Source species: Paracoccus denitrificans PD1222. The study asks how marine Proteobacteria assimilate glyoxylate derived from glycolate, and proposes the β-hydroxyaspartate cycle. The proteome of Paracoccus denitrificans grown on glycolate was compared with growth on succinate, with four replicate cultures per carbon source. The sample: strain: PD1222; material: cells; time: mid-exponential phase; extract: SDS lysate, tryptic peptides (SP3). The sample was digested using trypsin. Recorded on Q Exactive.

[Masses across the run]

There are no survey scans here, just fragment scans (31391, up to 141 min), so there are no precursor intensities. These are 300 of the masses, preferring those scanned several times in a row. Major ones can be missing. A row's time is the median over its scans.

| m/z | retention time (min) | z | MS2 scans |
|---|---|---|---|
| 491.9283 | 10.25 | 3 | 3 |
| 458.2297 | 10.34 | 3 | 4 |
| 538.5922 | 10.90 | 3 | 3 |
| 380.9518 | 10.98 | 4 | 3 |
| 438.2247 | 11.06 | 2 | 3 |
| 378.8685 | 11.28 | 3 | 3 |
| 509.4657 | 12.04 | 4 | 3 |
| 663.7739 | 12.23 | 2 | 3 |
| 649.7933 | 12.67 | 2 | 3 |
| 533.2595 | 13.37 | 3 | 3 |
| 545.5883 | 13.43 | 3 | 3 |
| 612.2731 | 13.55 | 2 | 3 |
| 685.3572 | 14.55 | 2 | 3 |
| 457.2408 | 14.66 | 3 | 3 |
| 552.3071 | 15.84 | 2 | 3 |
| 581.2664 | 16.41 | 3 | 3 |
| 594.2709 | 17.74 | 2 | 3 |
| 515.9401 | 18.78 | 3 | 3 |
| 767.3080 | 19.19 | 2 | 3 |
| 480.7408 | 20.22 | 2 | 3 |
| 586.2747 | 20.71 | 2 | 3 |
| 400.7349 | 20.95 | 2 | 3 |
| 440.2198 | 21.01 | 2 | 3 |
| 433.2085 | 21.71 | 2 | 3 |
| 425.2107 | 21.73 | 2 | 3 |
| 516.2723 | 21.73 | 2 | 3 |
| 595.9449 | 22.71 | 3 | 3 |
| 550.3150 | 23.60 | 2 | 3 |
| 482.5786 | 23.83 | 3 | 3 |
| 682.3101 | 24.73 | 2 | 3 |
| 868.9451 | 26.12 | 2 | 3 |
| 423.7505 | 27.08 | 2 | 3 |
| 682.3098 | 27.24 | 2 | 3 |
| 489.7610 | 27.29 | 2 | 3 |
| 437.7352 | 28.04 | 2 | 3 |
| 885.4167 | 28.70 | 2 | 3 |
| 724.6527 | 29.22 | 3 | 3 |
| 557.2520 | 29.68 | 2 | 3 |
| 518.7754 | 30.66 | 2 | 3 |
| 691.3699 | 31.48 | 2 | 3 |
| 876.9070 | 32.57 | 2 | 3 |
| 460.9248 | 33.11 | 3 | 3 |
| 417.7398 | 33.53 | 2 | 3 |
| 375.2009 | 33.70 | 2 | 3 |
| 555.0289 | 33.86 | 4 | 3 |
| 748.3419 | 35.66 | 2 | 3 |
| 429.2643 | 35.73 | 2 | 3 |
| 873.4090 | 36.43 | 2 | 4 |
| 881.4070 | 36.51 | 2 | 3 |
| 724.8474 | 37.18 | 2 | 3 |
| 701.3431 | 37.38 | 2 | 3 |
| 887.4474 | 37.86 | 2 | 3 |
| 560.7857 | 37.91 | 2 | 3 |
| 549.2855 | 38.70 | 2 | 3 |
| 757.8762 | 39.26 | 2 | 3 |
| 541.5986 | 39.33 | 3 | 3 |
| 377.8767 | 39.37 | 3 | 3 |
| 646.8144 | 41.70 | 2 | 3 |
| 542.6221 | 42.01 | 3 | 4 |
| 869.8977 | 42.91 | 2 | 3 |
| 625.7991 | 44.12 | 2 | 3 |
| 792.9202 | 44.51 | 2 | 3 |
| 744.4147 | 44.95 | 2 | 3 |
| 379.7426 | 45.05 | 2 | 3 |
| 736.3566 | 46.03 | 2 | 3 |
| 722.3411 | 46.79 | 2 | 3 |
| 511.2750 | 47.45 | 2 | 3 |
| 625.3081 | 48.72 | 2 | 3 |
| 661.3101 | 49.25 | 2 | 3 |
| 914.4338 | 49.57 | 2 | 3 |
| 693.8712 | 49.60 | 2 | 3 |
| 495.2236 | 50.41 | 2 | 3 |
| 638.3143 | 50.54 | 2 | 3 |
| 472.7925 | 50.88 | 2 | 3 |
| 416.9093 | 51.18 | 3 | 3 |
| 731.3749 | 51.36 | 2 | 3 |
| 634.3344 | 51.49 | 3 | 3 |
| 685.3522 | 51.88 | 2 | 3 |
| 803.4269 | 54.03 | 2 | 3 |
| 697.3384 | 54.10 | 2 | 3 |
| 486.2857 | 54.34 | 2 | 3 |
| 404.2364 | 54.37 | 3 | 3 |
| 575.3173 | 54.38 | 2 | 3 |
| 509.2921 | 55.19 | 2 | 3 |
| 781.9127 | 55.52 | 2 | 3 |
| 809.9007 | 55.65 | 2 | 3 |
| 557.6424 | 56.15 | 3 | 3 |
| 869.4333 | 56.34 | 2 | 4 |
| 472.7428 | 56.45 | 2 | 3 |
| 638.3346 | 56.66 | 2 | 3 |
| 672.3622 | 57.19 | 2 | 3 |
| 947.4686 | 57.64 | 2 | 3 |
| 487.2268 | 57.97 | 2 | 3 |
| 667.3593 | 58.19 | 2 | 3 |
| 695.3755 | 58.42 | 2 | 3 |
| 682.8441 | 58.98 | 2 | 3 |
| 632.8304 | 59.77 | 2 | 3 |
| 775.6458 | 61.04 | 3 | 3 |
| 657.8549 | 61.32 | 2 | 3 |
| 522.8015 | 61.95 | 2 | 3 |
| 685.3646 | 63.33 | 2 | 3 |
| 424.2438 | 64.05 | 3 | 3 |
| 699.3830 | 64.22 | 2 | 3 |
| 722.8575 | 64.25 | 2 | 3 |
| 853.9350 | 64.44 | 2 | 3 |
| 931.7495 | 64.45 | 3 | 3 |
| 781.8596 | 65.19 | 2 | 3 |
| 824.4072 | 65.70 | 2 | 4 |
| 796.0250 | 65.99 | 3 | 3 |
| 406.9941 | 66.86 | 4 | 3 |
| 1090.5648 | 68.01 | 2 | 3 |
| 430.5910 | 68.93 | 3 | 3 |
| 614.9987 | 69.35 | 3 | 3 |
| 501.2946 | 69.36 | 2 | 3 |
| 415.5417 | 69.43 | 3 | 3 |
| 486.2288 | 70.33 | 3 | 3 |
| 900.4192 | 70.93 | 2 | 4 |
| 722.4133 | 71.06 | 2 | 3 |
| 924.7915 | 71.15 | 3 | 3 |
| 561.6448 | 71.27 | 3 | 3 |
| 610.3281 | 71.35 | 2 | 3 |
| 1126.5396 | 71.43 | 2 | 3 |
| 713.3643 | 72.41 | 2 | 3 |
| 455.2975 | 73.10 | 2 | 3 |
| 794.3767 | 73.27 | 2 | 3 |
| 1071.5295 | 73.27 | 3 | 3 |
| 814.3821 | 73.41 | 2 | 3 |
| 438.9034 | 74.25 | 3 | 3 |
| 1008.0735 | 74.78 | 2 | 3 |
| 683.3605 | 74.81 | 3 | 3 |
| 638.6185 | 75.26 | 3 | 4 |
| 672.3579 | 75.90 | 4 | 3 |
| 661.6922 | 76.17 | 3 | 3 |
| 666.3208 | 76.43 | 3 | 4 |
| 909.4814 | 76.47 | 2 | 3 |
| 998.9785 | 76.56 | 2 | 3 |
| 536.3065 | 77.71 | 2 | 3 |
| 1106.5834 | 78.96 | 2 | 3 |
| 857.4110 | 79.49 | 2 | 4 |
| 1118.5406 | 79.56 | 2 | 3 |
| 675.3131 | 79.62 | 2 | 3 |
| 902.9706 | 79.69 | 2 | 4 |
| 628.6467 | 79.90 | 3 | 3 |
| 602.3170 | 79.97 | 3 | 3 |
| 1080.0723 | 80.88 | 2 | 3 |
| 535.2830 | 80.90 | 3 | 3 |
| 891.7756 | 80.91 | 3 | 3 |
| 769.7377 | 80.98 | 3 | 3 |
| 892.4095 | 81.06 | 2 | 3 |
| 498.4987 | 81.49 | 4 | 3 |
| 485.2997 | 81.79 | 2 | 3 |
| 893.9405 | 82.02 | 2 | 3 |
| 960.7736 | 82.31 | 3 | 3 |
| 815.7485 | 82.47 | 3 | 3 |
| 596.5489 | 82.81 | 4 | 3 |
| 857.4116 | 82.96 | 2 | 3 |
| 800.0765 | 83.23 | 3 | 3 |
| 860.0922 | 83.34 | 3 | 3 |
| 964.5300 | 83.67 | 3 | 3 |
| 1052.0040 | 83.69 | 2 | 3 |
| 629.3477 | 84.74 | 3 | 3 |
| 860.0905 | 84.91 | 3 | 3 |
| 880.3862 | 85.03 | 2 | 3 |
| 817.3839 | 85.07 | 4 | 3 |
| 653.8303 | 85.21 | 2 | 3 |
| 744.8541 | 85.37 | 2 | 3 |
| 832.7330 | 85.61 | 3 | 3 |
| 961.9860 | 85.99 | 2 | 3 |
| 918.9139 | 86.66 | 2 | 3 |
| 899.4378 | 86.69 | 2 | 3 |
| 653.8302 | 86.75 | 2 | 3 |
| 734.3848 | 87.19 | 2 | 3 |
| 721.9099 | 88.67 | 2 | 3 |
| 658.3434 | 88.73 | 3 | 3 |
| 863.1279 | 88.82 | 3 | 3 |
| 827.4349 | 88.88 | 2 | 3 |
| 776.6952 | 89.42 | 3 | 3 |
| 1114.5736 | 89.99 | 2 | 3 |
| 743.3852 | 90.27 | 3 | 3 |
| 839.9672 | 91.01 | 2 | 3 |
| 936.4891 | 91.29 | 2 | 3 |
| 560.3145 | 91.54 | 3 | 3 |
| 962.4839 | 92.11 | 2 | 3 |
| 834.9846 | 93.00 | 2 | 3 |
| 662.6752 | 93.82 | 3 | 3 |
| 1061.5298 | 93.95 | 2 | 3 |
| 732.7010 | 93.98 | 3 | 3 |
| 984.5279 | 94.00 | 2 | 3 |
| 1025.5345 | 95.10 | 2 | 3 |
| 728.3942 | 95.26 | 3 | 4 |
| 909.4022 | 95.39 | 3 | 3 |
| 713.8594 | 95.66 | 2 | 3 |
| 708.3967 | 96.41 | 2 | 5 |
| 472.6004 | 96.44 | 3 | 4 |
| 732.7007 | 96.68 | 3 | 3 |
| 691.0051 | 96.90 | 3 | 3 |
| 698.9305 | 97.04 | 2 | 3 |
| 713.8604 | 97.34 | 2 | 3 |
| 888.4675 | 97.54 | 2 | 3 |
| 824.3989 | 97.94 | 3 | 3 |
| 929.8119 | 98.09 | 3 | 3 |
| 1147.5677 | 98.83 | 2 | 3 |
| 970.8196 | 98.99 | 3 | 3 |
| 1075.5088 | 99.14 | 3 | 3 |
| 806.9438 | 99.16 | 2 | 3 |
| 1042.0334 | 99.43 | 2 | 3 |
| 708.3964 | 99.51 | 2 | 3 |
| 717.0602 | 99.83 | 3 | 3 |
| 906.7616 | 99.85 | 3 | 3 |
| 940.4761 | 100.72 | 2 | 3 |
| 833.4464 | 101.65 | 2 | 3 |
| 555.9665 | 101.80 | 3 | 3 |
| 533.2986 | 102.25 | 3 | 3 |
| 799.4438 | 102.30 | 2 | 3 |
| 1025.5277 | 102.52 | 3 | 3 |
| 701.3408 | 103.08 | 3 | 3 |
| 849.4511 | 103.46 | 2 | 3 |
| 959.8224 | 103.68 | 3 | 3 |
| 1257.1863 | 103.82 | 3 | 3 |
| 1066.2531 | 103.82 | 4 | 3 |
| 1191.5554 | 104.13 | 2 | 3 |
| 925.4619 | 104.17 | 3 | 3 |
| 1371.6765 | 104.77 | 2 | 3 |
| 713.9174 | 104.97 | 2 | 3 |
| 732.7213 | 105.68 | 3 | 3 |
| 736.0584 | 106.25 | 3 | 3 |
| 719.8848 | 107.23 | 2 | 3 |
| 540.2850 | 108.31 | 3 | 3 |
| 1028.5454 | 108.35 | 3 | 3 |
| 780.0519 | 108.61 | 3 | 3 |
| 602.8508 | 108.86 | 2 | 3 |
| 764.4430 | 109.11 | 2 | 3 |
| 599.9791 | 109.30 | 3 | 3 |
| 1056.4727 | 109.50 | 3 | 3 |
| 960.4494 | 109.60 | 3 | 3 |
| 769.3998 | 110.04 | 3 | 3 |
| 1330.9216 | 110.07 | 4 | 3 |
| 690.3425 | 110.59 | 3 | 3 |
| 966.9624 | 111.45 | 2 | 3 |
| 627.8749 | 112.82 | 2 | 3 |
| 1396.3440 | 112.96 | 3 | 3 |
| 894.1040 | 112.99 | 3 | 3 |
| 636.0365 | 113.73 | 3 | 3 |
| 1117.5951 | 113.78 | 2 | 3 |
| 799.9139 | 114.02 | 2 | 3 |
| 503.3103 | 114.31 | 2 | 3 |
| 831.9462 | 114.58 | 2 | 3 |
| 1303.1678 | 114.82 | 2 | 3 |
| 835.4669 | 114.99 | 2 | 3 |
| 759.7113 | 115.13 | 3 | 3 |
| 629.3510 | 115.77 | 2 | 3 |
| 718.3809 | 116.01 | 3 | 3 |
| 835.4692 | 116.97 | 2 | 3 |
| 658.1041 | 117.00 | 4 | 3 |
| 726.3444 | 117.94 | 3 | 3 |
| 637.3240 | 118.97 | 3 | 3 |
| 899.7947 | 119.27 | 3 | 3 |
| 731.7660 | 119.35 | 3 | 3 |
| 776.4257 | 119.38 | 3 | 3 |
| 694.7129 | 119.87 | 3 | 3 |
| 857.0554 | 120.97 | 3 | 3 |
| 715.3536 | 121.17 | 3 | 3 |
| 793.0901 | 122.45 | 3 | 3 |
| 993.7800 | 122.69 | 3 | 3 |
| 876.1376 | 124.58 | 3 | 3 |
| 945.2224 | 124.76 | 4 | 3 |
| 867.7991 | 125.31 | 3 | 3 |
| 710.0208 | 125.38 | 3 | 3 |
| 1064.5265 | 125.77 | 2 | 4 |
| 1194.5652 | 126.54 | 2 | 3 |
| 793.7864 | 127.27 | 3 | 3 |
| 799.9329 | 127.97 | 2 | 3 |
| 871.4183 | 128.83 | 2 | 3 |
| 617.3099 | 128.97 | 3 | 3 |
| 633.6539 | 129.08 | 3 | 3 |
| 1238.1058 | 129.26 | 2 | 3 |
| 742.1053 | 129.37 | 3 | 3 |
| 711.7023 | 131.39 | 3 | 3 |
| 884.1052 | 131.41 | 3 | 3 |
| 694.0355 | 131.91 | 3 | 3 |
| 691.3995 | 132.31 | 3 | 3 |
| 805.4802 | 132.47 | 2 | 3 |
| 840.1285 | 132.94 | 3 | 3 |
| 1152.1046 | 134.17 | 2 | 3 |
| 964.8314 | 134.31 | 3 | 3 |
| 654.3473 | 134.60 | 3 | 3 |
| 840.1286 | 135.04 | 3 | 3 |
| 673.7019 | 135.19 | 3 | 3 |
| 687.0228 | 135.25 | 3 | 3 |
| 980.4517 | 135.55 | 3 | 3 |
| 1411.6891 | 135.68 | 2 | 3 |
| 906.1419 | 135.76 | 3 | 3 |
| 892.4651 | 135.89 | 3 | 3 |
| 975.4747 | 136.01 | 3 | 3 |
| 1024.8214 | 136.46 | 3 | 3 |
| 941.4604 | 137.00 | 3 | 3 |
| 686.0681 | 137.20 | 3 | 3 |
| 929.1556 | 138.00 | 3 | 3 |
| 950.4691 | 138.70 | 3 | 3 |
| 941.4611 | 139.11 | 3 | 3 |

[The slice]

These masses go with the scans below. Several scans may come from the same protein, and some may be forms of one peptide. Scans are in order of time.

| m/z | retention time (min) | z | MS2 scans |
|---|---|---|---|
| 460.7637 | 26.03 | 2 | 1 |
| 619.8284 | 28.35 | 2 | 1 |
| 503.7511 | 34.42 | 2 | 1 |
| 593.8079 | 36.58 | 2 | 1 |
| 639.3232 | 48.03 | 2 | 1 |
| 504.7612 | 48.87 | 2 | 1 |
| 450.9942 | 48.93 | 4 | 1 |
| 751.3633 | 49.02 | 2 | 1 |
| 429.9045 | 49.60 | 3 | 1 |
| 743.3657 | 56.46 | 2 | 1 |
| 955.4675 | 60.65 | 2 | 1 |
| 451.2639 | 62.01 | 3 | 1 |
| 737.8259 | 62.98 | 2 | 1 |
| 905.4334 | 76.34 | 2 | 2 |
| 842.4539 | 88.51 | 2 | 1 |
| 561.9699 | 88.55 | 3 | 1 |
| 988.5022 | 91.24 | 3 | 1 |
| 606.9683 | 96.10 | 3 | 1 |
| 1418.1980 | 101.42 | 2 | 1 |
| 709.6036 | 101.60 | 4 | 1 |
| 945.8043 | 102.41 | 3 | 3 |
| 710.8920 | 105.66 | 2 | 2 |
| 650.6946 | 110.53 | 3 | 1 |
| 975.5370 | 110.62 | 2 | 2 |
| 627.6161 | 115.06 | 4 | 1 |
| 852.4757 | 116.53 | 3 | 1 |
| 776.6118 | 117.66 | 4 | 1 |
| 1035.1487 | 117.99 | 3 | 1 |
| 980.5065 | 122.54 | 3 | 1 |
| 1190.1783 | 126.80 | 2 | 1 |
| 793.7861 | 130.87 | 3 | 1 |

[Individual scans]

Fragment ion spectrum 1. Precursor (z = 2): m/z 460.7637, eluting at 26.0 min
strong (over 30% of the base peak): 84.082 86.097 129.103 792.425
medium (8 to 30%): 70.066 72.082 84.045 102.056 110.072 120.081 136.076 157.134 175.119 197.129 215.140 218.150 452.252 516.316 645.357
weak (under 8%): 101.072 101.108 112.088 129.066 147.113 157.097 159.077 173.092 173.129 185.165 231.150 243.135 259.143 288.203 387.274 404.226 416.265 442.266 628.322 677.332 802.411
Candidates, best first: {"KFEEVLR": "99%"}
Identified fragments: {"72.08": "imm. V", "84.05": "imm. E-H2O", "84.08": "imm. K-NH3", "86.10": "imm. L/I", "101.11": "a1+", "102.06": "imm. E", "112.09": "imm. R-NH3", "120.08": "imm. F", "175.12": "y1+", "259.14": "b2-NH3+", "288.20": "y2+", "387.27": "y3+", "452.25": "parent-NH3++", "516.32": "y4+", "645.36": "y5+", "792.43": "y6+"}

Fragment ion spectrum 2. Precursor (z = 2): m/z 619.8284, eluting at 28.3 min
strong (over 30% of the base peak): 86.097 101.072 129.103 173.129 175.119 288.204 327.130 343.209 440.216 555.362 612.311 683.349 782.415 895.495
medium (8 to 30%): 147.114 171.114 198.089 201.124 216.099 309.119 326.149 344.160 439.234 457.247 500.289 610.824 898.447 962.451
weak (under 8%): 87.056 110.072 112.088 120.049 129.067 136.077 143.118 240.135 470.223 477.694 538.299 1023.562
Candidates, best first: {"QSQLVAPGDAPR": "99%"}
Identified fragments: {"86.10": "imm. L/I", "101.07": "a1+", "112.09": "imm. R-NH3", "143.12": "internal VA-CO", "171.11": "internal VA", "175.12": "y1+", "198.09": "b2-H2O+", "216.10": "b2+", "326.15": "b3-H2O+", "327.13": "b3-NH3+", "343.21": "y3+", "344.16": "b3+", "439.23": "b4-H2O+", "440.22": "b4-NH3+", "457.25": "b4+", "538.30": "b5-H2O+", "610.82": "parent-H2O++", "612.31": "y6+", "683.35": "y7+", "782.42": "y8+", "895.50": "y9+", "1023.56": "y10+"}

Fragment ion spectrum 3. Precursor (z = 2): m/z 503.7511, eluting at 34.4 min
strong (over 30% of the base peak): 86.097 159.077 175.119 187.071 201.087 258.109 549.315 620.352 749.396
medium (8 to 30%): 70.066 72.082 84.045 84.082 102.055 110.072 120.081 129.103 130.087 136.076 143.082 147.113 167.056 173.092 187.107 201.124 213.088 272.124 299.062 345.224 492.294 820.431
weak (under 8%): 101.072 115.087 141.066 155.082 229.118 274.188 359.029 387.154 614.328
Candidates, best first: {"DAAEAGFAVR": "99%"}
Identified fragments: {"72.08": "imm. V", "84.05": "imm. E-H2O", "102.06": "imm. E", "115.09": "internal AA-CO", "120.08": "imm. F", "143.08": "internal AA", "159.08": "a2+", "173.09": "internal AE-CO", "175.12": "y1+", "187.07": "b2+", "201.09": "internal AE", "258.11": "b3+", "272.12": "internal AAE", "274.19": "y2+", "345.22": "y3+", "387.15": "b4+", "492.29": "y4+", "549.32": "y5+", "620.35": "y6+", "749.40": "y7+", "820.43": "y8+"}

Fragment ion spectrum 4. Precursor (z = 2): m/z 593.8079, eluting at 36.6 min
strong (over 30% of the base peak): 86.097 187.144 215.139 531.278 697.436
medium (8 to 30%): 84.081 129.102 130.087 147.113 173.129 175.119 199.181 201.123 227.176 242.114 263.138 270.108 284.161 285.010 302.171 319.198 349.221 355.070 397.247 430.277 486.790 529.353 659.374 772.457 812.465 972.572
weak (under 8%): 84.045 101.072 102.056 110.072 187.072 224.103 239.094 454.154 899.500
Candidates, best first: {"EGTSDPAVAALR": "99%"}
Identified fragments: {"84.05": "imm. E-H2O", "86.10": "imm. L/I", "102.06": "a1+", "175.12": "y1+", "187.07": "b2+", "270.11": "b3-H2O+", "349.22": "y7++", "430.28": "y4+", "697.44": "y7+", "812.47": "y8+", "899.50": "y9+"}
Probably mixed in: TLSIIKPDATK, charge 2, m/z 593.86; its peaks: y1+ 147.11, b2+ 215.14, b3+ 302.17, y3+ 319.20, y5+ 531.28, y6+ 659.37, y7+ 772.46, y9+ 972.57

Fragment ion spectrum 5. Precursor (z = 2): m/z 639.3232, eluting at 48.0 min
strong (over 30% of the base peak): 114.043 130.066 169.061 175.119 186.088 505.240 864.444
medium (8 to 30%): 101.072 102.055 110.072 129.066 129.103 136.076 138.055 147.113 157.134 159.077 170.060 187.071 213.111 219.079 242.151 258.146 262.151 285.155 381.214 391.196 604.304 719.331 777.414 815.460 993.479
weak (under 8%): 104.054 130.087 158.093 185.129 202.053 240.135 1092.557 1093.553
Candidates, best first: {"GQVESPEAVFSK": "99%"}
Identified fragments: {"101.07": "imm. Q", "102.06": "imm. E", "129.10": "y1-H2O+", "130.09": "y1-NH3+", "147.11": "y1+", "158.09": "a2+", "169.06": "b2-NH3+", "186.09": "b2+", "285.16": "b3+", "381.21": "y3+", "777.41": "y7+", "864.44": "y8+", "1092.56": "y10+", "1093.55": "y10+ isotope"}

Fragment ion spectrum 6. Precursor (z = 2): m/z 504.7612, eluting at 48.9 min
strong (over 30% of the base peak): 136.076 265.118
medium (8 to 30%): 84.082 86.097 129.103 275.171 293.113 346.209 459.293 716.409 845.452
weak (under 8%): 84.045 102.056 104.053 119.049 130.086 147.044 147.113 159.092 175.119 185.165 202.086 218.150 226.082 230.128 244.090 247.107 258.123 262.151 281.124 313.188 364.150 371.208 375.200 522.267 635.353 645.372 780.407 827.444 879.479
Candidates, best first: {"YEAWLAGAK": "99%"}
Identified fragments: {"84.05": "imm. E-H2O", "84.08": "imm. K-NH3", "86.10": "imm. L/I", "102.06": "imm. E", "129.10": "y1-H2O+", "130.09": "y1-NH3+", "136.08": "imm. Y", "147.11": "y1+", "159.09": "imm. W", "218.15": "y2+", "230.13": "internal AW-CO", "258.12": "internal AW", "265.12": "a2+", "275.17": "y3+", "293.11": "b2+", "313.19": "internal LAGA", "346.21": "y4+", "364.15": "b3+", "371.21": "internal AWL", "459.29": "y5+", "645.37": "y6+", "716.41": "y7+", "827.44": "y8-H2O+", "845.45": "y8+"}

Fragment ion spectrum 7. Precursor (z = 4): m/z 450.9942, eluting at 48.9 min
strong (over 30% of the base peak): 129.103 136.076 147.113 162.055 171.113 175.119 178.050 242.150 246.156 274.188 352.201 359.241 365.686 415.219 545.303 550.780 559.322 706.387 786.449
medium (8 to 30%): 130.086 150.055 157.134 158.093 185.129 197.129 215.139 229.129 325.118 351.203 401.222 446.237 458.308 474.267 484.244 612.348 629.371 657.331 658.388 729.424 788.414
Candidates, best first: {"HAVGHLDVVDGAGNVIAR at M+1": "90%"}
Identified fragments: {"158.09": "y1-NH3+", "175.12": "y1+", "229.13": "y2-NH3+", "246.16": "y2+", "359.24": "y3+", "365.69": "b7++", "415.22": "b8++", "446.24": "parent-H2O++++", "458.31": "y4+", "484.24": "b5-H2O+", "550.78": "b11++", "612.35": "y6-NH3+", "629.37": "y6+"}

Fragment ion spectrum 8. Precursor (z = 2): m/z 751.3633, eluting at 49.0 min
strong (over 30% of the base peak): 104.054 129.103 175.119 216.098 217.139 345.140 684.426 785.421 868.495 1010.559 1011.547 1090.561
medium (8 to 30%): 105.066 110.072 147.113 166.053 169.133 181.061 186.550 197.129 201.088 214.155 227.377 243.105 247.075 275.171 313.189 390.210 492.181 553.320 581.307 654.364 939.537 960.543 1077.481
Candidates, best first: {"SQEM(ox)PNDPDLVIK": "90%"}
Identified fragments: {"104.05": "imm. M", "129.10": "y1-H2O+", "147.11": "y1+", "216.10": "b2+", "345.14": "b3+", "492.18": "b4+", "684.43": "y6+", "1010.56": "y9+"}

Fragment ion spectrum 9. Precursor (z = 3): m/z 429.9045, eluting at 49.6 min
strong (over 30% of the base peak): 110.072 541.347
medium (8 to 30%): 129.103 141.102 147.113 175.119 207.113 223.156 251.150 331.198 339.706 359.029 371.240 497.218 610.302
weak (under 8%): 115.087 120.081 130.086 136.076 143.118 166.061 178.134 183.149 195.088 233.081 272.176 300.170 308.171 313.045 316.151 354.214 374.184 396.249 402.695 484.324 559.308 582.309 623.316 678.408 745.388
Candidates, best first: {"HLMDIHGIPVR": "99%"}
Identified fragments: {"110.07": "imm. H", "175.12": "y1+", "195.09": "internal HG", "223.16": "a2+", "251.15": "b2+", "308.17": "internal IHG", "339.71": "y6++", "354.21": "y3-NH3+", "371.24": "y3+", "374.18": "b6++", "396.25": "y7++", "402.70": "b7++", "484.32": "y4+", "497.22": "b4+", "541.35": "y5+", "582.31": "a5+", "610.30": "b5+", "678.41": "y6+"}

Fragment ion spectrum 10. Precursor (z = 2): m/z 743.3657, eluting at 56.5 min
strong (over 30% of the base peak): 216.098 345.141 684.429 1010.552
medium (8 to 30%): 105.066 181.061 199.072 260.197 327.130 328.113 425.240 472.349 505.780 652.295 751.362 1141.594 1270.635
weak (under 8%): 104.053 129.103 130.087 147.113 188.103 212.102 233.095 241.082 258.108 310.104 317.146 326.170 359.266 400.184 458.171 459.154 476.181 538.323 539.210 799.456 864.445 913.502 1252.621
Relative to scan 8, this peptide measures about 16.00 Da lighter. The peaks in common include scan 8's b2+, b3+, y1+, y6+ and y9+. Moved by the same mass: that scan's b4+ to 476.18.
Candidates, best first: {"SQEMPNDPDLVIK": "99%"}
Identified fragments: {"104.05": "imm. M", "129.10": "y1-H2O+", "130.09": "y1-NH3+", "147.11": "y1+", "188.10": "a2+", "199.07": "b2-NH3+", "212.10": "internal PN", "216.10": "b2+", "258.11": "internal QE", "260.20": "y2+", "317.15": "a3+", "326.17": "internal PDL", "327.13": "b3-H2O+", "328.11": "b3-NH3+", "345.14": "b3+", "359.27": "y3+", "425.24": "internal PDLV", "458.17": "b4-H2O+", "459.15": "b4-NH3+", "472.35": "y4+", "476.18": "b4+", "505.78": "y9++", "538.32": "internal PDLVI", "539.21": "internal PNDPD", "652.30": "internal PNDPDL", "684.43": "y6+", "799.46": "y7+", "913.50": "y8+", "1010.55": "y9+", "1141.59": "y10+", "1252.62": "y11-H2O+", "1270.64": "y11+"}

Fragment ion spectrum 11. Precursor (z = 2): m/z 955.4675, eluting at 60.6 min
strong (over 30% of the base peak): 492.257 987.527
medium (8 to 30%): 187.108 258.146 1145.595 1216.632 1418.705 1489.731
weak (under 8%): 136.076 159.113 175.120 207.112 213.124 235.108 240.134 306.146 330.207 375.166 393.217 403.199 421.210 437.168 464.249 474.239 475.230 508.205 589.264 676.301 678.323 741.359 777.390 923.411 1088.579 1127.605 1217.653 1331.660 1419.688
Candidates, best first: {"SVAYASDAGTPLVADPGYR": "99%"}
Identified fragments: {"136.08": "imm. Y", "159.11": "a2+", "175.12": "y1+", "187.11": "b2+", "207.11": "internal AY-CO", "235.11": "internal AY", "240.13": "b3-H2O+", "258.15": "b3+", "306.15": "internal AYA", "393.22": "a4+", "403.20": "b4-H2O+", "421.21": "b4+", "437.17": "internal YASD", "474.24": "b5-H2O+", "475.23": "y4-NH3+", "492.26": "y4+", "676.30": "b7-H2O+", "678.32": "y6+", "777.39": "y7+", "923.41": "b10+", "987.53": "y9+", "1088.58": "y10+", "1145.60": "y11+", "1216.63": "y12+", "1331.66": "y13+", "1489.73": "y15+"}

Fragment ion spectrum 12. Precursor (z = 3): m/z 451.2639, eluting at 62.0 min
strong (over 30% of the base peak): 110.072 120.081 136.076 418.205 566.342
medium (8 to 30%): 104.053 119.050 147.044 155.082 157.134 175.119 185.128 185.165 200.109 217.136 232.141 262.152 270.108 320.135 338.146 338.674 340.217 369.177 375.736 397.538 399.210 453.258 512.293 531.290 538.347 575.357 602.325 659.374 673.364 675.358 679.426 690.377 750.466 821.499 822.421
Candidates, best first: {"QRPAILAALGEGR": "99%"}
Identified fragments: {"175.12": "y1+", "232.14": "y2+", "340.22": "b6++", "375.74": "b7++", "418.21": "y4+", "453.26": "b4+", "531.29": "y5+", "538.35": "a5+", "566.34": "b5+", "602.33": "y6+", "673.36": "y7+", "679.43": "b6+", "750.47": "b7+", "821.50": "b8+"}

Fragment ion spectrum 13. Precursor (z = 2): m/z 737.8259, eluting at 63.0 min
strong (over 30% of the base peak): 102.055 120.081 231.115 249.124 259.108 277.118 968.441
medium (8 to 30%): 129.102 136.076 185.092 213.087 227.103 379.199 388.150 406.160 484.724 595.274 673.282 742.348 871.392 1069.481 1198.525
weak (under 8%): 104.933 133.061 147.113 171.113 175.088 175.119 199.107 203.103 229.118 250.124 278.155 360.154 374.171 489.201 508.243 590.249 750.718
Candidates, best first: {"EFETPEFSETMK": "99%"}
Identified fragments: {"102.06": "a1+", "120.08": "imm. F", "129.10": "y1-H2O+", "147.11": "y1+", "171.11": "internal TP-CO", "199.11": "internal TP", "227.10": "internal PE", "249.12": "a2+", "259.11": "b2-H2O+", "277.12": "b2+", "278.16": "y2+", "374.17": "internal PEF", "379.20": "y3+", "388.15": "b3-H2O+", "406.16": "b3+", "484.72": "y8++", "489.20": "b4-H2O+", "508.24": "y4+", "590.25": "internal PEFSE", "595.27": "y5+", "742.35": "y6+", "871.39": "y7+", "968.44": "y8+", "1069.48": "y9+", "1198.53": "y10+"}

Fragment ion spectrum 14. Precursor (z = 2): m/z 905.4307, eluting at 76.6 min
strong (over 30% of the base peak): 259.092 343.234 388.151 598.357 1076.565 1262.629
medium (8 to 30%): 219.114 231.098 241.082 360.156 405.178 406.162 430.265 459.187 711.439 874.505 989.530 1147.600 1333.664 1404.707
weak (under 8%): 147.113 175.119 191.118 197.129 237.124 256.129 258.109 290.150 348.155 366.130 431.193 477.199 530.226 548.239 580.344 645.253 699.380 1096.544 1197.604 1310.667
Candidates, best first: {"EEFAADASDYLPASPVK": "99%"}
Identified fragments: {"147.11": "y1+", "191.12": "internal FA-CO", "197.13": "internal PV", "219.11": "internal FA", "231.10": "a2+", "241.08": "b2-H2O+", "256.13": "internal PAS", "258.11": "internal AAD", "259.09": "b2+", "290.15": "internal FAA", "343.23": "y3+", "348.16": "internal EFA", "366.13": "internal SDY", "388.15": "b3-H2O+", "405.18": "internal FAAD", "406.16": "b3+", "430.27": "y4+", "459.19": "b4-H2O+", "477.20": "b4+", "530.23": "b5-H2O+", "548.24": "b5+", "580.34": "y6-H2O+", "598.36": "y6+", "645.25": "b6-H2O+", "711.44": "y7+", "874.51": "y8+", "989.53": "y9+", "1076.57": "y10+", "1147.60": "y11+", "1262.63": "y12+", "1333.66": "y13+", "1404.71": "y14+"}

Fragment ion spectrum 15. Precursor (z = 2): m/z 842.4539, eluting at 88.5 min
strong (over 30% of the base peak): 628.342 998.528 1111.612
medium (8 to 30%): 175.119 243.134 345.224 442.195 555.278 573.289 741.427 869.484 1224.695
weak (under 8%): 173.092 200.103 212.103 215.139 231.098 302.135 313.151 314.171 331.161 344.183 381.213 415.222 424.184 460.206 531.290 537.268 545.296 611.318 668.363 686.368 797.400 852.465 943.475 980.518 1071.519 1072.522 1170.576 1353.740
Candidates, best first: {"GTATELLEQIPGEGLR": "90%"}
Identified fragments: {"173.09": "internal TA", "175.12": "y1+", "212.10": "b3-H2O+", "215.14": "internal EL-CO", "231.10": "internal TE", "243.13": "internal EL", "302.14": "internal ATE", "313.15": "b4-H2O+", "331.16": "b4+", "344.18": "internal TEL", "345.22": "y3+", "415.22": "internal ATEL", "442.20": "b5-H2O+", "460.21": "b5+", "531.29": "y5+", "545.30": "a6+", "555.28": "b6-H2O+", "573.29": "b6+", "611.32": "y6-NH3+", "628.34": "y6+", "668.36": "b7-H2O+", "686.37": "b7+", "741.43": "y7+", "797.40": "b8-H2O+", "852.47": "y8-NH3+", "869.48": "y8+", "943.48": "b9+", "980.52": "y9-H2O+", "998.53": "y9+", "1111.61": "y10+", "1224.70": "y11+", "1353.74": "y12+"}

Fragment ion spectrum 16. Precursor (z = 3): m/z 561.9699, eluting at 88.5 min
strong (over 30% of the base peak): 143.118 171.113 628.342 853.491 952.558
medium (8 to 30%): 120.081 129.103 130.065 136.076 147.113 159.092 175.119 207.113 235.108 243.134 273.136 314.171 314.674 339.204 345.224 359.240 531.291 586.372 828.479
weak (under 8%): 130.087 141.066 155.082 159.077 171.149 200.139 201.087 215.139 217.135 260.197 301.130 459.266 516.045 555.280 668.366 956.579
Same neutral mass as scan 15, at another charge and at about the same time. The peaks in common include that scan's y1+, y3+, y5+ and y6+.
Candidates, best first: {"GTATELLEQIPGEGLR": "90%"}
Identified fragments: {"141.07": "b2-H2O+", "159.08": "b2+", "175.12": "y1+", "314.67": "y6++", "339.20": "internal QIP", "345.22": "y3+", "531.29": "y5+", "555.28": "b6-H2O+", "628.34": "y6+", "668.37": "b7-H2O+"}

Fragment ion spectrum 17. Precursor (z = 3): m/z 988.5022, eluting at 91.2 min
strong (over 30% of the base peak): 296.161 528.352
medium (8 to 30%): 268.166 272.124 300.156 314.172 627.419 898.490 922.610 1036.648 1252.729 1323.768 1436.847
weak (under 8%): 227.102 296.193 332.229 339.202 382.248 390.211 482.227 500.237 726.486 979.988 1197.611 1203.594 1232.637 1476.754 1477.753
Candidates, best first: {"EALADAGYSEDEYLLATDNPVVVPVGKK": "90%"}
Identified fragments: {"296.16": "b3-H2O+", "300.16": "internal LAD", "314.17": "b3+", "332.23": "y3+", "382.25": "internal PVGK", "482.23": "b5-H2O+", "500.24": "b5+", "528.35": "y5+", "627.42": "y6+", "726.49": "y7+", "922.61": "y9+", "1036.65": "y10+", "1232.64": "y23++", "1252.73": "y12+", "1323.77": "y13+", "1436.85": "y14+"}

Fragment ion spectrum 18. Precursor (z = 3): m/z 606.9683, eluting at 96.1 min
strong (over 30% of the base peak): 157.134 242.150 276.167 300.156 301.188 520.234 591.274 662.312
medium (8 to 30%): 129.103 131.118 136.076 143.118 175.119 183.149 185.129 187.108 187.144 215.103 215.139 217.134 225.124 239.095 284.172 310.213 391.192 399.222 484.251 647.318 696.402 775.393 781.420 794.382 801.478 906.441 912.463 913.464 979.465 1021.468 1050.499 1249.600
Candidates, best first: {"ALDVLNTADMLAAEDTR": "99%"}
Identified fragments: {"157.13": "a2+", "175.12": "y1+", "185.13": "b2+", "187.11": "internal DV-CO", "215.10": "internal DV", "276.17": "y2+", "300.16": "b3+", "391.19": "y3+", "399.22": "b4+", "520.23": "y4+", "591.27": "y5+", "662.31": "y6+", "775.39": "y7+", "906.44": "y8+", "913.46": "b9+", "1021.47": "y9+"}
Probably mixed in: IQLTLAQAGQFYAEHK, charge 3, m/z 606.66; its peaks: b2+ 242.15, y2+ 284.17, y4+ 484.25, y5+ 647.32, y6+ 794.38, y8+ 979.47, y9+ 1050.50, y11+ 1249.60

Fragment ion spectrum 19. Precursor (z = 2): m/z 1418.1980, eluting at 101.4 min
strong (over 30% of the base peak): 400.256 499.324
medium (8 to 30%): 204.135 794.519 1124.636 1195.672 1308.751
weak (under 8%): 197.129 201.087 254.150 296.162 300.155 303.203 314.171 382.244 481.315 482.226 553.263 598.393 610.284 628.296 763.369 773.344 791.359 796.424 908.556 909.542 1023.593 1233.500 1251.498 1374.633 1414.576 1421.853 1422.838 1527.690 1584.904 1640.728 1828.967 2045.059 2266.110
Compared with scan 17, the neutral mass is about 128.10 Da lighter. The peaks in common include that scan's b3+. Shifted by that mass: that scan's y5+ to 400.26 (y4+ here), y6+ to 499.32 (y5+ here), y7+ to 598.39 (y6+ here), y9+ to 794.52 (y8+ here), y10+ to 908.56 (y9+ here).
Candidates, best first: {"EALADAGYSEDEYLLATDNPVVVPVGK": "99%"}
Identified fragments: {"197.13": "internal PV", "201.09": "b2+", "204.14": "y2+", "254.15": "internal PVG", "296.16": "b3-H2O+", "300.16": "internal LAD", "303.20": "y3+", "314.17": "b3+", "382.24": "y4-H2O+", "400.26": "y4+", "482.23": "b5-H2O+", "499.32": "y5+", "553.26": "b6-H2O+", "598.39": "y6+", "610.28": "b7-H2O+", "628.30": "b7+", "773.34": "b8-H2O+", "791.36": "b8+", "794.52": "y8+", "908.56": "y9+", "1023.59": "y10+", "1124.64": "y11+", "1195.67": "y12+", "1233.50": "b12-H2O+", "1251.50": "b12+", "1308.75": "y13+", "1414.58": "b13+", "1421.85": "y14+", "1584.90": "y15+", "1640.73": "b15+", "1828.97": "y17+", "2045.06": "y19+"}

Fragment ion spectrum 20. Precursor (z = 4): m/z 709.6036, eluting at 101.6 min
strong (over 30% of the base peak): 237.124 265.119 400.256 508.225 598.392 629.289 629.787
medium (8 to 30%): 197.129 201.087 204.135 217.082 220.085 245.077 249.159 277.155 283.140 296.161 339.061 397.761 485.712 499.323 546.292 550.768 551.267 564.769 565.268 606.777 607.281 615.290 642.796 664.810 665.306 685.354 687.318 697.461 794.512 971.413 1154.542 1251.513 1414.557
The same neutral mass as scan 19, at another charge and at about the same time. Shared peaks include scan 19's b2+, b12+, b13+, y2+, y4+, y5+, y6+ and y8+.
Candidates, best first: {"EALADAGYSEDEYLLATDNPVVVPVGK": "90%"}
Identified fragments: {"201.09": "b2+", "204.14": "y2+", "296.16": "b3-H2O+", "397.76": "y8++", "400.26": "y4+", "499.32": "y5+", "598.39": "y6+", "697.46": "y7+", "794.51": "y8+", "1251.51": "b12+", "1414.56": "b13+"}

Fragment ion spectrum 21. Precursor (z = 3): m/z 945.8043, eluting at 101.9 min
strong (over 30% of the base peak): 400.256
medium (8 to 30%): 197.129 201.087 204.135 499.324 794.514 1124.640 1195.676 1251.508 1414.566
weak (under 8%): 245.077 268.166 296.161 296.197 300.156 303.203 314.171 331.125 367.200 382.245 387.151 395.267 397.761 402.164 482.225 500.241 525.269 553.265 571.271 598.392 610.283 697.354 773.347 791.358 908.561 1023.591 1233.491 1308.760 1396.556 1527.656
Same neutral mass as scan 20, at another charge and at about the same time. Shared peaks include scan 20's b12+, b13+, y2+, y4+, y5+, y6+, y8+ and y8++.
Candidates, best first: {"EALADAGYSEDEYLLATDNPVVVPVGK": "99%"}
Identified fragments: {"197.13": "internal PV", "201.09": "b2+", "204.14": "y2+", "245.08": "internal ED", "296.16": "b3-H2O+", "296.20": "internal PVV", "300.16": "internal LAD", "303.20": "y3+", "314.17": "b3+", "331.13": "internal TDN", "367.20": "b4-H2O+", "382.25": "y4-H2O+", "395.27": "internal PVVV", "397.76": "y8++", "400.26": "y4+", "402.16": "internal ATDN", "482.23": "b5-H2O+", "499.32": "y5+", "500.24": "b5+", "553.27": "b6-H2O+", "571.27": "b6+", "598.39": "y6+", "610.28": "b7-H2O+", "773.35": "b8-H2O+", "791.36": "b8+", "794.51": "y8+", "908.56": "y9+", "1023.59": "y10+", "1124.64": "y11+", "1195.68": "y12+", "1233.49": "b12-H2O+", "1251.51": "b12+", "1308.76": "y13+", "1396.56": "b13-H2O+", "1414.57": "b13+", "1527.66": "b14+"}

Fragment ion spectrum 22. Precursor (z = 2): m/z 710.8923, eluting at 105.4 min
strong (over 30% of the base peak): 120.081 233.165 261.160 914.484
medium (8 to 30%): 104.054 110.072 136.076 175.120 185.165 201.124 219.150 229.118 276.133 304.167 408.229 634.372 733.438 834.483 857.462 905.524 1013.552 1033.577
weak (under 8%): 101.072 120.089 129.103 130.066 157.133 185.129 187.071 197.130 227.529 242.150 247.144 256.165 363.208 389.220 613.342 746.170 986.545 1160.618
Candidates, best first: {"FLFVGFPPAAAGAR": "90%"}
Identified fragments: {"120.08": "imm. F", "175.12": "y1+", "219.15": "internal FV-CO", "233.17": "a2+", "247.14": "internal FV", "261.16": "b2+", "304.17": "internal FVG", "408.23": "b3+", "613.34": "y7+", "857.46": "y9+", "914.48": "y10+", "1013.55": "y11+", "1160.62": "y12+"}

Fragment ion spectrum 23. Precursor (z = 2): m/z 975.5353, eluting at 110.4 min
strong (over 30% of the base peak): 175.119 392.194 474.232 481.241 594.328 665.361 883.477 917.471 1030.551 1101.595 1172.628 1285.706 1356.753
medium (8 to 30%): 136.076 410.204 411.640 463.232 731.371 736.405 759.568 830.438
Candidates, best first: {"ALPGPSAALAALSVSGLPSDR": "99%"}
Identified fragments: {"175.12": "y1+", "410.20": "internal PGPSA", "474.23": "y4+", "481.24": "internal PGPSAA", "594.33": "b7+", "665.36": "b8+", "731.37": "y7+", "830.44": "y8+", "883.48": "y19++", "917.47": "y9+", "1030.55": "y10+", "1101.60": "y11+", "1172.63": "y12+", "1285.71": "y13+", "1356.75": "y14+"}

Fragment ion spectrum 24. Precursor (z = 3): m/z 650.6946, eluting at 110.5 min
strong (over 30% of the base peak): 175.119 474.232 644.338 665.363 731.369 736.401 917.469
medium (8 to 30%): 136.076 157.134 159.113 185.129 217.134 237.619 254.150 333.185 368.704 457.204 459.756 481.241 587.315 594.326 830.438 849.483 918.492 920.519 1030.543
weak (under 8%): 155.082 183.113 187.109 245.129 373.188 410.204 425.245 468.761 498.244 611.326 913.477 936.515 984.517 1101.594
The same neutral mass as scan 23, in a different charge state and at about the same time. Shared peaks include scan 23's b7+, b8+, y1+, y4+, y7+, y8+, y9+ and y11+.
Candidates, best first: {"ALPGPSAALAALSVSGLPSDR": "98%"}
Identified fragments: {"155.08": "internal PG", "157.13": "a2+", "159.11": "internal SV-CO", "175.12": "y1+", "185.13": "b2+", "187.11": "internal SV", "237.62": "y4++", "410.20": "internal PGPSA", "457.20": "y4-NH3+", "474.23": "y4+", "481.24": "internal PGPSAA", "587.32": "y5+", "594.33": "b7+", "644.34": "y6+", "665.36": "b8+", "731.37": "y7+", "830.44": "y8+", "849.48": "b10+", "917.47": "y9+", "920.52": "b11+", "1101.59": "y11+"}

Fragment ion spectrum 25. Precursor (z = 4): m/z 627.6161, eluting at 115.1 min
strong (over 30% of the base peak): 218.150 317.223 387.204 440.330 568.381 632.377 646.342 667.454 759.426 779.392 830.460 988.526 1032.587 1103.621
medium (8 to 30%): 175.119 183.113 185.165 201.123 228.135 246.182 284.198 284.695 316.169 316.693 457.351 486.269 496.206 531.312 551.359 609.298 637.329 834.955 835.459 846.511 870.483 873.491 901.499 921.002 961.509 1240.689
Candidates, best first: {"KVLVQVTATDVIHAWTIPAFAVK": "99%"}
Identified fragments: {"183.11": "internal VT-H2O", "201.12": "internal VT", "228.14": "internal VQ", "246.18": "y2+", "284.70": "b5++", "316.17": "internal PAF", "316.69": "y6++", "317.22": "y3+", "387.20": "internal PAFA", "440.33": "b4+", "486.27": "internal PAFAV", "551.36": "b5-NH3+", "568.38": "b5+", "632.38": "y6+", "667.45": "b6+", "834.96": "y15++", "835.46": "y15++ isotope", "846.51": "y8+", "870.48": "y16++", "873.49": "b16-NH3++", "921.00": "y17++", "1032.59": "y9+", "1103.62": "y10+", "1240.69": "y11+"}

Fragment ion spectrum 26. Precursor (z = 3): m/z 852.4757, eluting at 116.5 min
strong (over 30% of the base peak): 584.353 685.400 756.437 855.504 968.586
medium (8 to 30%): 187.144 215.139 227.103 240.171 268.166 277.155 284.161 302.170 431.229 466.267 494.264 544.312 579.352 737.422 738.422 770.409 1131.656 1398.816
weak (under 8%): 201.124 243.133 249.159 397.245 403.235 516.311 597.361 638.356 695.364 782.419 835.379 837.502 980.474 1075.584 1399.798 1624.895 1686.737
Candidates, best first: {"TLSLTVSASAPEPGLYLVATPIGAAR": "90%"}
Identified fragments: {"187.14": "a2+", "201.12": "internal LS", "215.14": "b2+", "227.10": "internal PE", "249.16": "internal LY-CO", "268.17": "internal PGL", "277.16": "internal LY", "284.16": "b3-H2O+", "302.17": "b3+", "397.25": "b4-H2O+", "431.23": "internal PGLY", "494.26": "internal PEPGL", "544.31": "internal PGLYL", "584.35": "y6+", "597.36": "b6-H2O+", "685.40": "y7+", "738.42": "y8-H2O+", "756.44": "y8+", "837.50": "y9-H2O+", "855.50": "y9+", "968.59": "y10+", "1131.66": "y11+", "1398.82": "y14+", "1624.90": "y16+"}

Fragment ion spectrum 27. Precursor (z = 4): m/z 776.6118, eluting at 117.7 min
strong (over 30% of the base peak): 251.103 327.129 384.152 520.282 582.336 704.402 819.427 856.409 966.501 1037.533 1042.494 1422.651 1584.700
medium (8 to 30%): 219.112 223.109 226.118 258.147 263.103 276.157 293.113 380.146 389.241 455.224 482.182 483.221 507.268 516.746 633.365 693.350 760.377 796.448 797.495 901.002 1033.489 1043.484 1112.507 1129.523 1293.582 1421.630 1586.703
Candidates, best first: {"AIGHQWYWSYEYPNDGVAFDALMLEK": "99%"}
Identified fragments: {"219.11": "internal AF", "223.11": "internal SY-CO", "251.10": "internal SY", "258.15": "y2-H2O+", "263.10": "internal FD", "276.16": "y2+", "293.11": "internal YE", "327.13": "internal PND", "380.15": "internal SYE", "384.15": "internal PNDG", "389.24": "y3+", "483.22": "internal PNDGV", "507.27": "b5+", "520.28": "y4+", "633.37": "y5+", "693.35": "b6+", "704.40": "y6+", "760.38": "y14++", "819.43": "y7+", "856.41": "b7+", "966.50": "y8+", "1037.53": "y9+", "1042.49": "b8+", "1112.51": "b9-NH3+", "1129.52": "b9+", "1421.63": "b11+", "1422.65": "y23-H2O++", "1584.70": "b12+"}

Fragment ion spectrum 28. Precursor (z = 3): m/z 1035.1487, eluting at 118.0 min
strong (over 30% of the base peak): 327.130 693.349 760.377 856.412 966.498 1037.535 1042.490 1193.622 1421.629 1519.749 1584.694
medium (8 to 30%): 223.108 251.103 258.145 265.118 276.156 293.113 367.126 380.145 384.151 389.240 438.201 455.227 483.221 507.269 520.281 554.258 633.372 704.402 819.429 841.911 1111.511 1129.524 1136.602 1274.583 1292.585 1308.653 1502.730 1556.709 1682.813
The same neutral mass as scan 27, in a different charge state and at about the same time. Shared peaks include that scan's y2+, y3+, y4+, y6+, y7+, y8+, y9+ and y14++.
Candidates, best first: {"AIGHQWYWSYEYPNDGVAFDALMLEK": "99%"}
Identified fragments: {"223.11": "internal SY-CO", "251.10": "internal SY", "258.15": "y2-H2O+", "265.12": "internal YE-CO", "276.16": "y2+", "293.11": "internal YE", "327.13": "internal PND", "380.15": "internal SYE", "384.15": "internal PNDG", "389.24": "y3+", "483.22": "internal PNDGV", "507.27": "b5+", "520.28": "y4+", "554.26": "internal PNDGVA", "693.35": "b6+", "704.40": "y6+", "760.38": "y14++", "819.43": "y7+", "841.91": "y15++", "856.41": "b7+", "966.50": "y8+", "1037.54": "y9+", "1042.49": "b8+", "1111.51": "b9-H2O+", "1129.52": "b9+", "1136.60": "y10+", "1193.62": "y11+", "1274.58": "b10-H2O+", "1292.59": "b10+", "1308.65": "y12+", "1421.63": "b11+", "1502.73": "y14-NH3+", "1519.75": "y14+", "1584.69": "b12+", "1682.81": "y15+"}

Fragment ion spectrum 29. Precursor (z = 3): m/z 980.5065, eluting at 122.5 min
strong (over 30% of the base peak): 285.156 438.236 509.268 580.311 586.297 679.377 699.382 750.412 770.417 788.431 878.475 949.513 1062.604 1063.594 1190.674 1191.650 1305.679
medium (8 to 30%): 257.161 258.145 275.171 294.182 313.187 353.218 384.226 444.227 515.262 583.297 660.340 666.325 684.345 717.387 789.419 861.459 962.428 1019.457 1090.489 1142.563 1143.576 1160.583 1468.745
Candidates, best first: {"LASVGFAAAPMGSPLTYDGALAQAVAAYQK": "99%"}
Identified fragments: {"257.16": "y2-H2O+", "258.15": "y2-NH3+", "275.17": "y2+", "313.19": "internal LAQ", "353.22": "b4-H2O+", "384.23": "internal ALAQ", "438.24": "y3+", "509.27": "y4+", "580.31": "y5+", "679.38": "y6+", "699.38": "b8-H2O+", "717.39": "b8+", "750.41": "y7+", "770.42": "b9-H2O+", "788.43": "b9+", "861.46": "y8-NH3+", "878.48": "y8+", "949.51": "y9+", "1062.60": "y10+", "1142.56": "b13-H2O+", "1143.58": "b13-H2O+ isotope", "1160.58": "b13+", "1305.68": "y13+", "1468.75": "y14+"}

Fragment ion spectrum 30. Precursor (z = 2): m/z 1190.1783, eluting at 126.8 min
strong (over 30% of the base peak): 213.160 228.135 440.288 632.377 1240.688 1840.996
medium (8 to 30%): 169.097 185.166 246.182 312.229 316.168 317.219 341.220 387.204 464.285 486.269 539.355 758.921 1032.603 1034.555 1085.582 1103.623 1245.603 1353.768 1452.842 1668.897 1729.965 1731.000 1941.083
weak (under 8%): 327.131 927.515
Compared with scan 25, the neutral mass is about 128.09 Da lighter. The peaks in common include scan 25's y2+, y3+, y6+, y10+ and y11+. Shifted by that mass: that scan's b4+ to 312.23 (b3+ here), b5+ to 440.29 (b4+ here), b6+ to 539.36 (b5+ here).
Candidates, best first: {"VLVQVTATDVIHAWTIPAFAVK": "99%"}
Identified fragments: {"169.10": "internal PA", "185.17": "a2+", "213.16": "b2+", "228.14": "internal VQ", "246.18": "y2+", "312.23": "b3+", "316.17": "internal PAF", "317.22": "y3+", "341.22": "internal LVQ", "387.20": "internal PAFA", "440.29": "b4+", "464.29": "y4+", "486.27": "internal PAFAV", "539.36": "b5+", "632.38": "y6+", "758.92": "b14-NH3++", "927.52": "b9+", "1034.56": "y19++", "1103.62": "y10+", "1240.69": "y11+", "1353.77": "y12+", "1452.84": "y13+", "1668.90": "y15+", "1729.97": "b16-H2O+", "1841.00": "y17+"}

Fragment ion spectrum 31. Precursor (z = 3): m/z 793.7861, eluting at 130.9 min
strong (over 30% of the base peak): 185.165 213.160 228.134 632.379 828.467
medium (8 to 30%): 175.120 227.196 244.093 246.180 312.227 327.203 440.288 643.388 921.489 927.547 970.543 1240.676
The same neutral mass as scan 30, at another charge, but 4 min later. Recurring here: that scan's b2+, b3+, b4+, y2+, y6+ and y11+.
Candidates, best first: {"VLVQVTATDVIHAWTIPAFAVK": "90%"}
Identified fragments: {"185.17": "a2+", "213.16": "b2+", "228.13": "internal VQ", "246.18": "y2+", "312.23": "b3+", "327.20": "internal VQV", "440.29": "b4+", "632.38": "y6+", "970.54": "y18++", "1240.68": "y11+"}

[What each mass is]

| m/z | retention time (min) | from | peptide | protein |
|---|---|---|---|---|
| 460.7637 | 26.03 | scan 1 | KFEEVLR | rsmI |
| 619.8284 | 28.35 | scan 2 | QSQLVAPGDAPR | Peptidoglycan-binding domain 1 protein (A1B1F1) |
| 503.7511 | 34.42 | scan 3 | DAAEAGFAVR | rsmI |
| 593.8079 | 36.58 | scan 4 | EGTSDPAVAALR | Peptidoglycan-binding domain 1 protein (A1B1F1) |
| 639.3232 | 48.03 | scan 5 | GQVESPEAVFSK | Peptidoglycan-binding domain 1 protein (A1B1F1) |
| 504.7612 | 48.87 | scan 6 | YEAWLAGAK | ctaC |
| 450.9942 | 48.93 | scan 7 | HAVGHLDVVDGAGNVIAR at M+1 | Peptidoglycan-binding domain 1 protein (A1B1F1) |
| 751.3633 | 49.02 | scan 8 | SQEM(ox)PNDPDLVIK | ctaC |
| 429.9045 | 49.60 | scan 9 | HLMDIHGIPVR | rsmI |
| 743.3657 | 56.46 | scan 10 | SQEMPNDPDLVIK | ctaC |
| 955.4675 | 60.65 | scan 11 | SVAYASDAGTPLVADPGYR | rsmI |
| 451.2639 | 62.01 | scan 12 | QRPAILAALGEGR | rsmI |
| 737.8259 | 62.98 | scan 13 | EFETPEFSETMK | Peptidoglycan-binding domain 1 protein (A1B1F1) |
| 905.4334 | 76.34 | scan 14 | EEFAADASDYLPASPVK | ctaC |
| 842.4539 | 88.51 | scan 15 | GTATELLEQIPGEGLR | rsmI |
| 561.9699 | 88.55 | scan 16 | GTATELLEQIPGEGLR | rsmI |
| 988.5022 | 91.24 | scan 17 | EALADAGYSEDEYLLATDNPVVVPVGKK | ctaC |
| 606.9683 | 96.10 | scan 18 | ALDVLNTADMLAAEDTR | rsmI |
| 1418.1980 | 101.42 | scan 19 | EALADAGYSEDEYLLATDNPVVVPVGK | ctaC |
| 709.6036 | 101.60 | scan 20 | EALADAGYSEDEYLLATDNPVVVPVGK | ctaC |
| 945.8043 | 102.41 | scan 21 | EALADAGYSEDEYLLATDNPVVVPVGK | ctaC |
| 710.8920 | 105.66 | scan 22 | FLFVGFPPAAAGAR | rsmI |
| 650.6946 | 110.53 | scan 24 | ALPGPSAALAALSVSGLPSDR | rsmI |
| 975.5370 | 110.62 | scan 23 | ALPGPSAALAALSVSGLPSDR | rsmI |
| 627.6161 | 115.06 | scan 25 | KVLVQVTATDVIHAWTIPAFAVK | ctaC |
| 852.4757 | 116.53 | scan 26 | TLSLTVSASAPEPGLYLVATPIGAAR | rsmI |
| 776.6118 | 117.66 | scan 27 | AIGHQWYWSYEYPNDGVAFDALMLEK | ctaC |
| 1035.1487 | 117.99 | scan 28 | AIGHQWYWSYEYPNDGVAFDALMLEK | ctaC |
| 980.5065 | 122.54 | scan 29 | LASVGFAAAPMGSPLTYDGALAQAVAAYQK | Peptidoglycan-binding domain 1 protein (A1B1F1) |
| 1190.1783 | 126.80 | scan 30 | VLVQVTATDVIHAWTIPAFAVK | ctaC |
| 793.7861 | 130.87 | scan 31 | VLVQVTATDVIHAWTIPAFAVK | ctaC |

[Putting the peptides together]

- Scans 1, 3, 9, 11, 12, 15, 16, 18, 22, 23, 24 and 26: 10 peptides of Ribosomal RNA small subunit methyltransferase I (rsmI, A1B930). These scans cover residues 14-39, 45-61, 65-75, 90-121, 125-169 and 217-239 of its 302 residues.
- Scans 2, 4, 5, 7, 13 and 29: 6 peptides of Peptidoglycan-binding domain 1 protein (Pden_1240, A1B1F1). These scans cover residues 186-197, 205-216, 219-248, 328-339, 367-384 and 462-473 of its 535 residues.
- Scans 6, 8, 10, 14, 17, 19, 20, 21, 25, 27, 28, 30 and 31: 8 peptides of Cytochrome c oxidase subunit 2 (ctaC, P08306). These scans cover residues 132-220 and 268-293 of its 298 residues.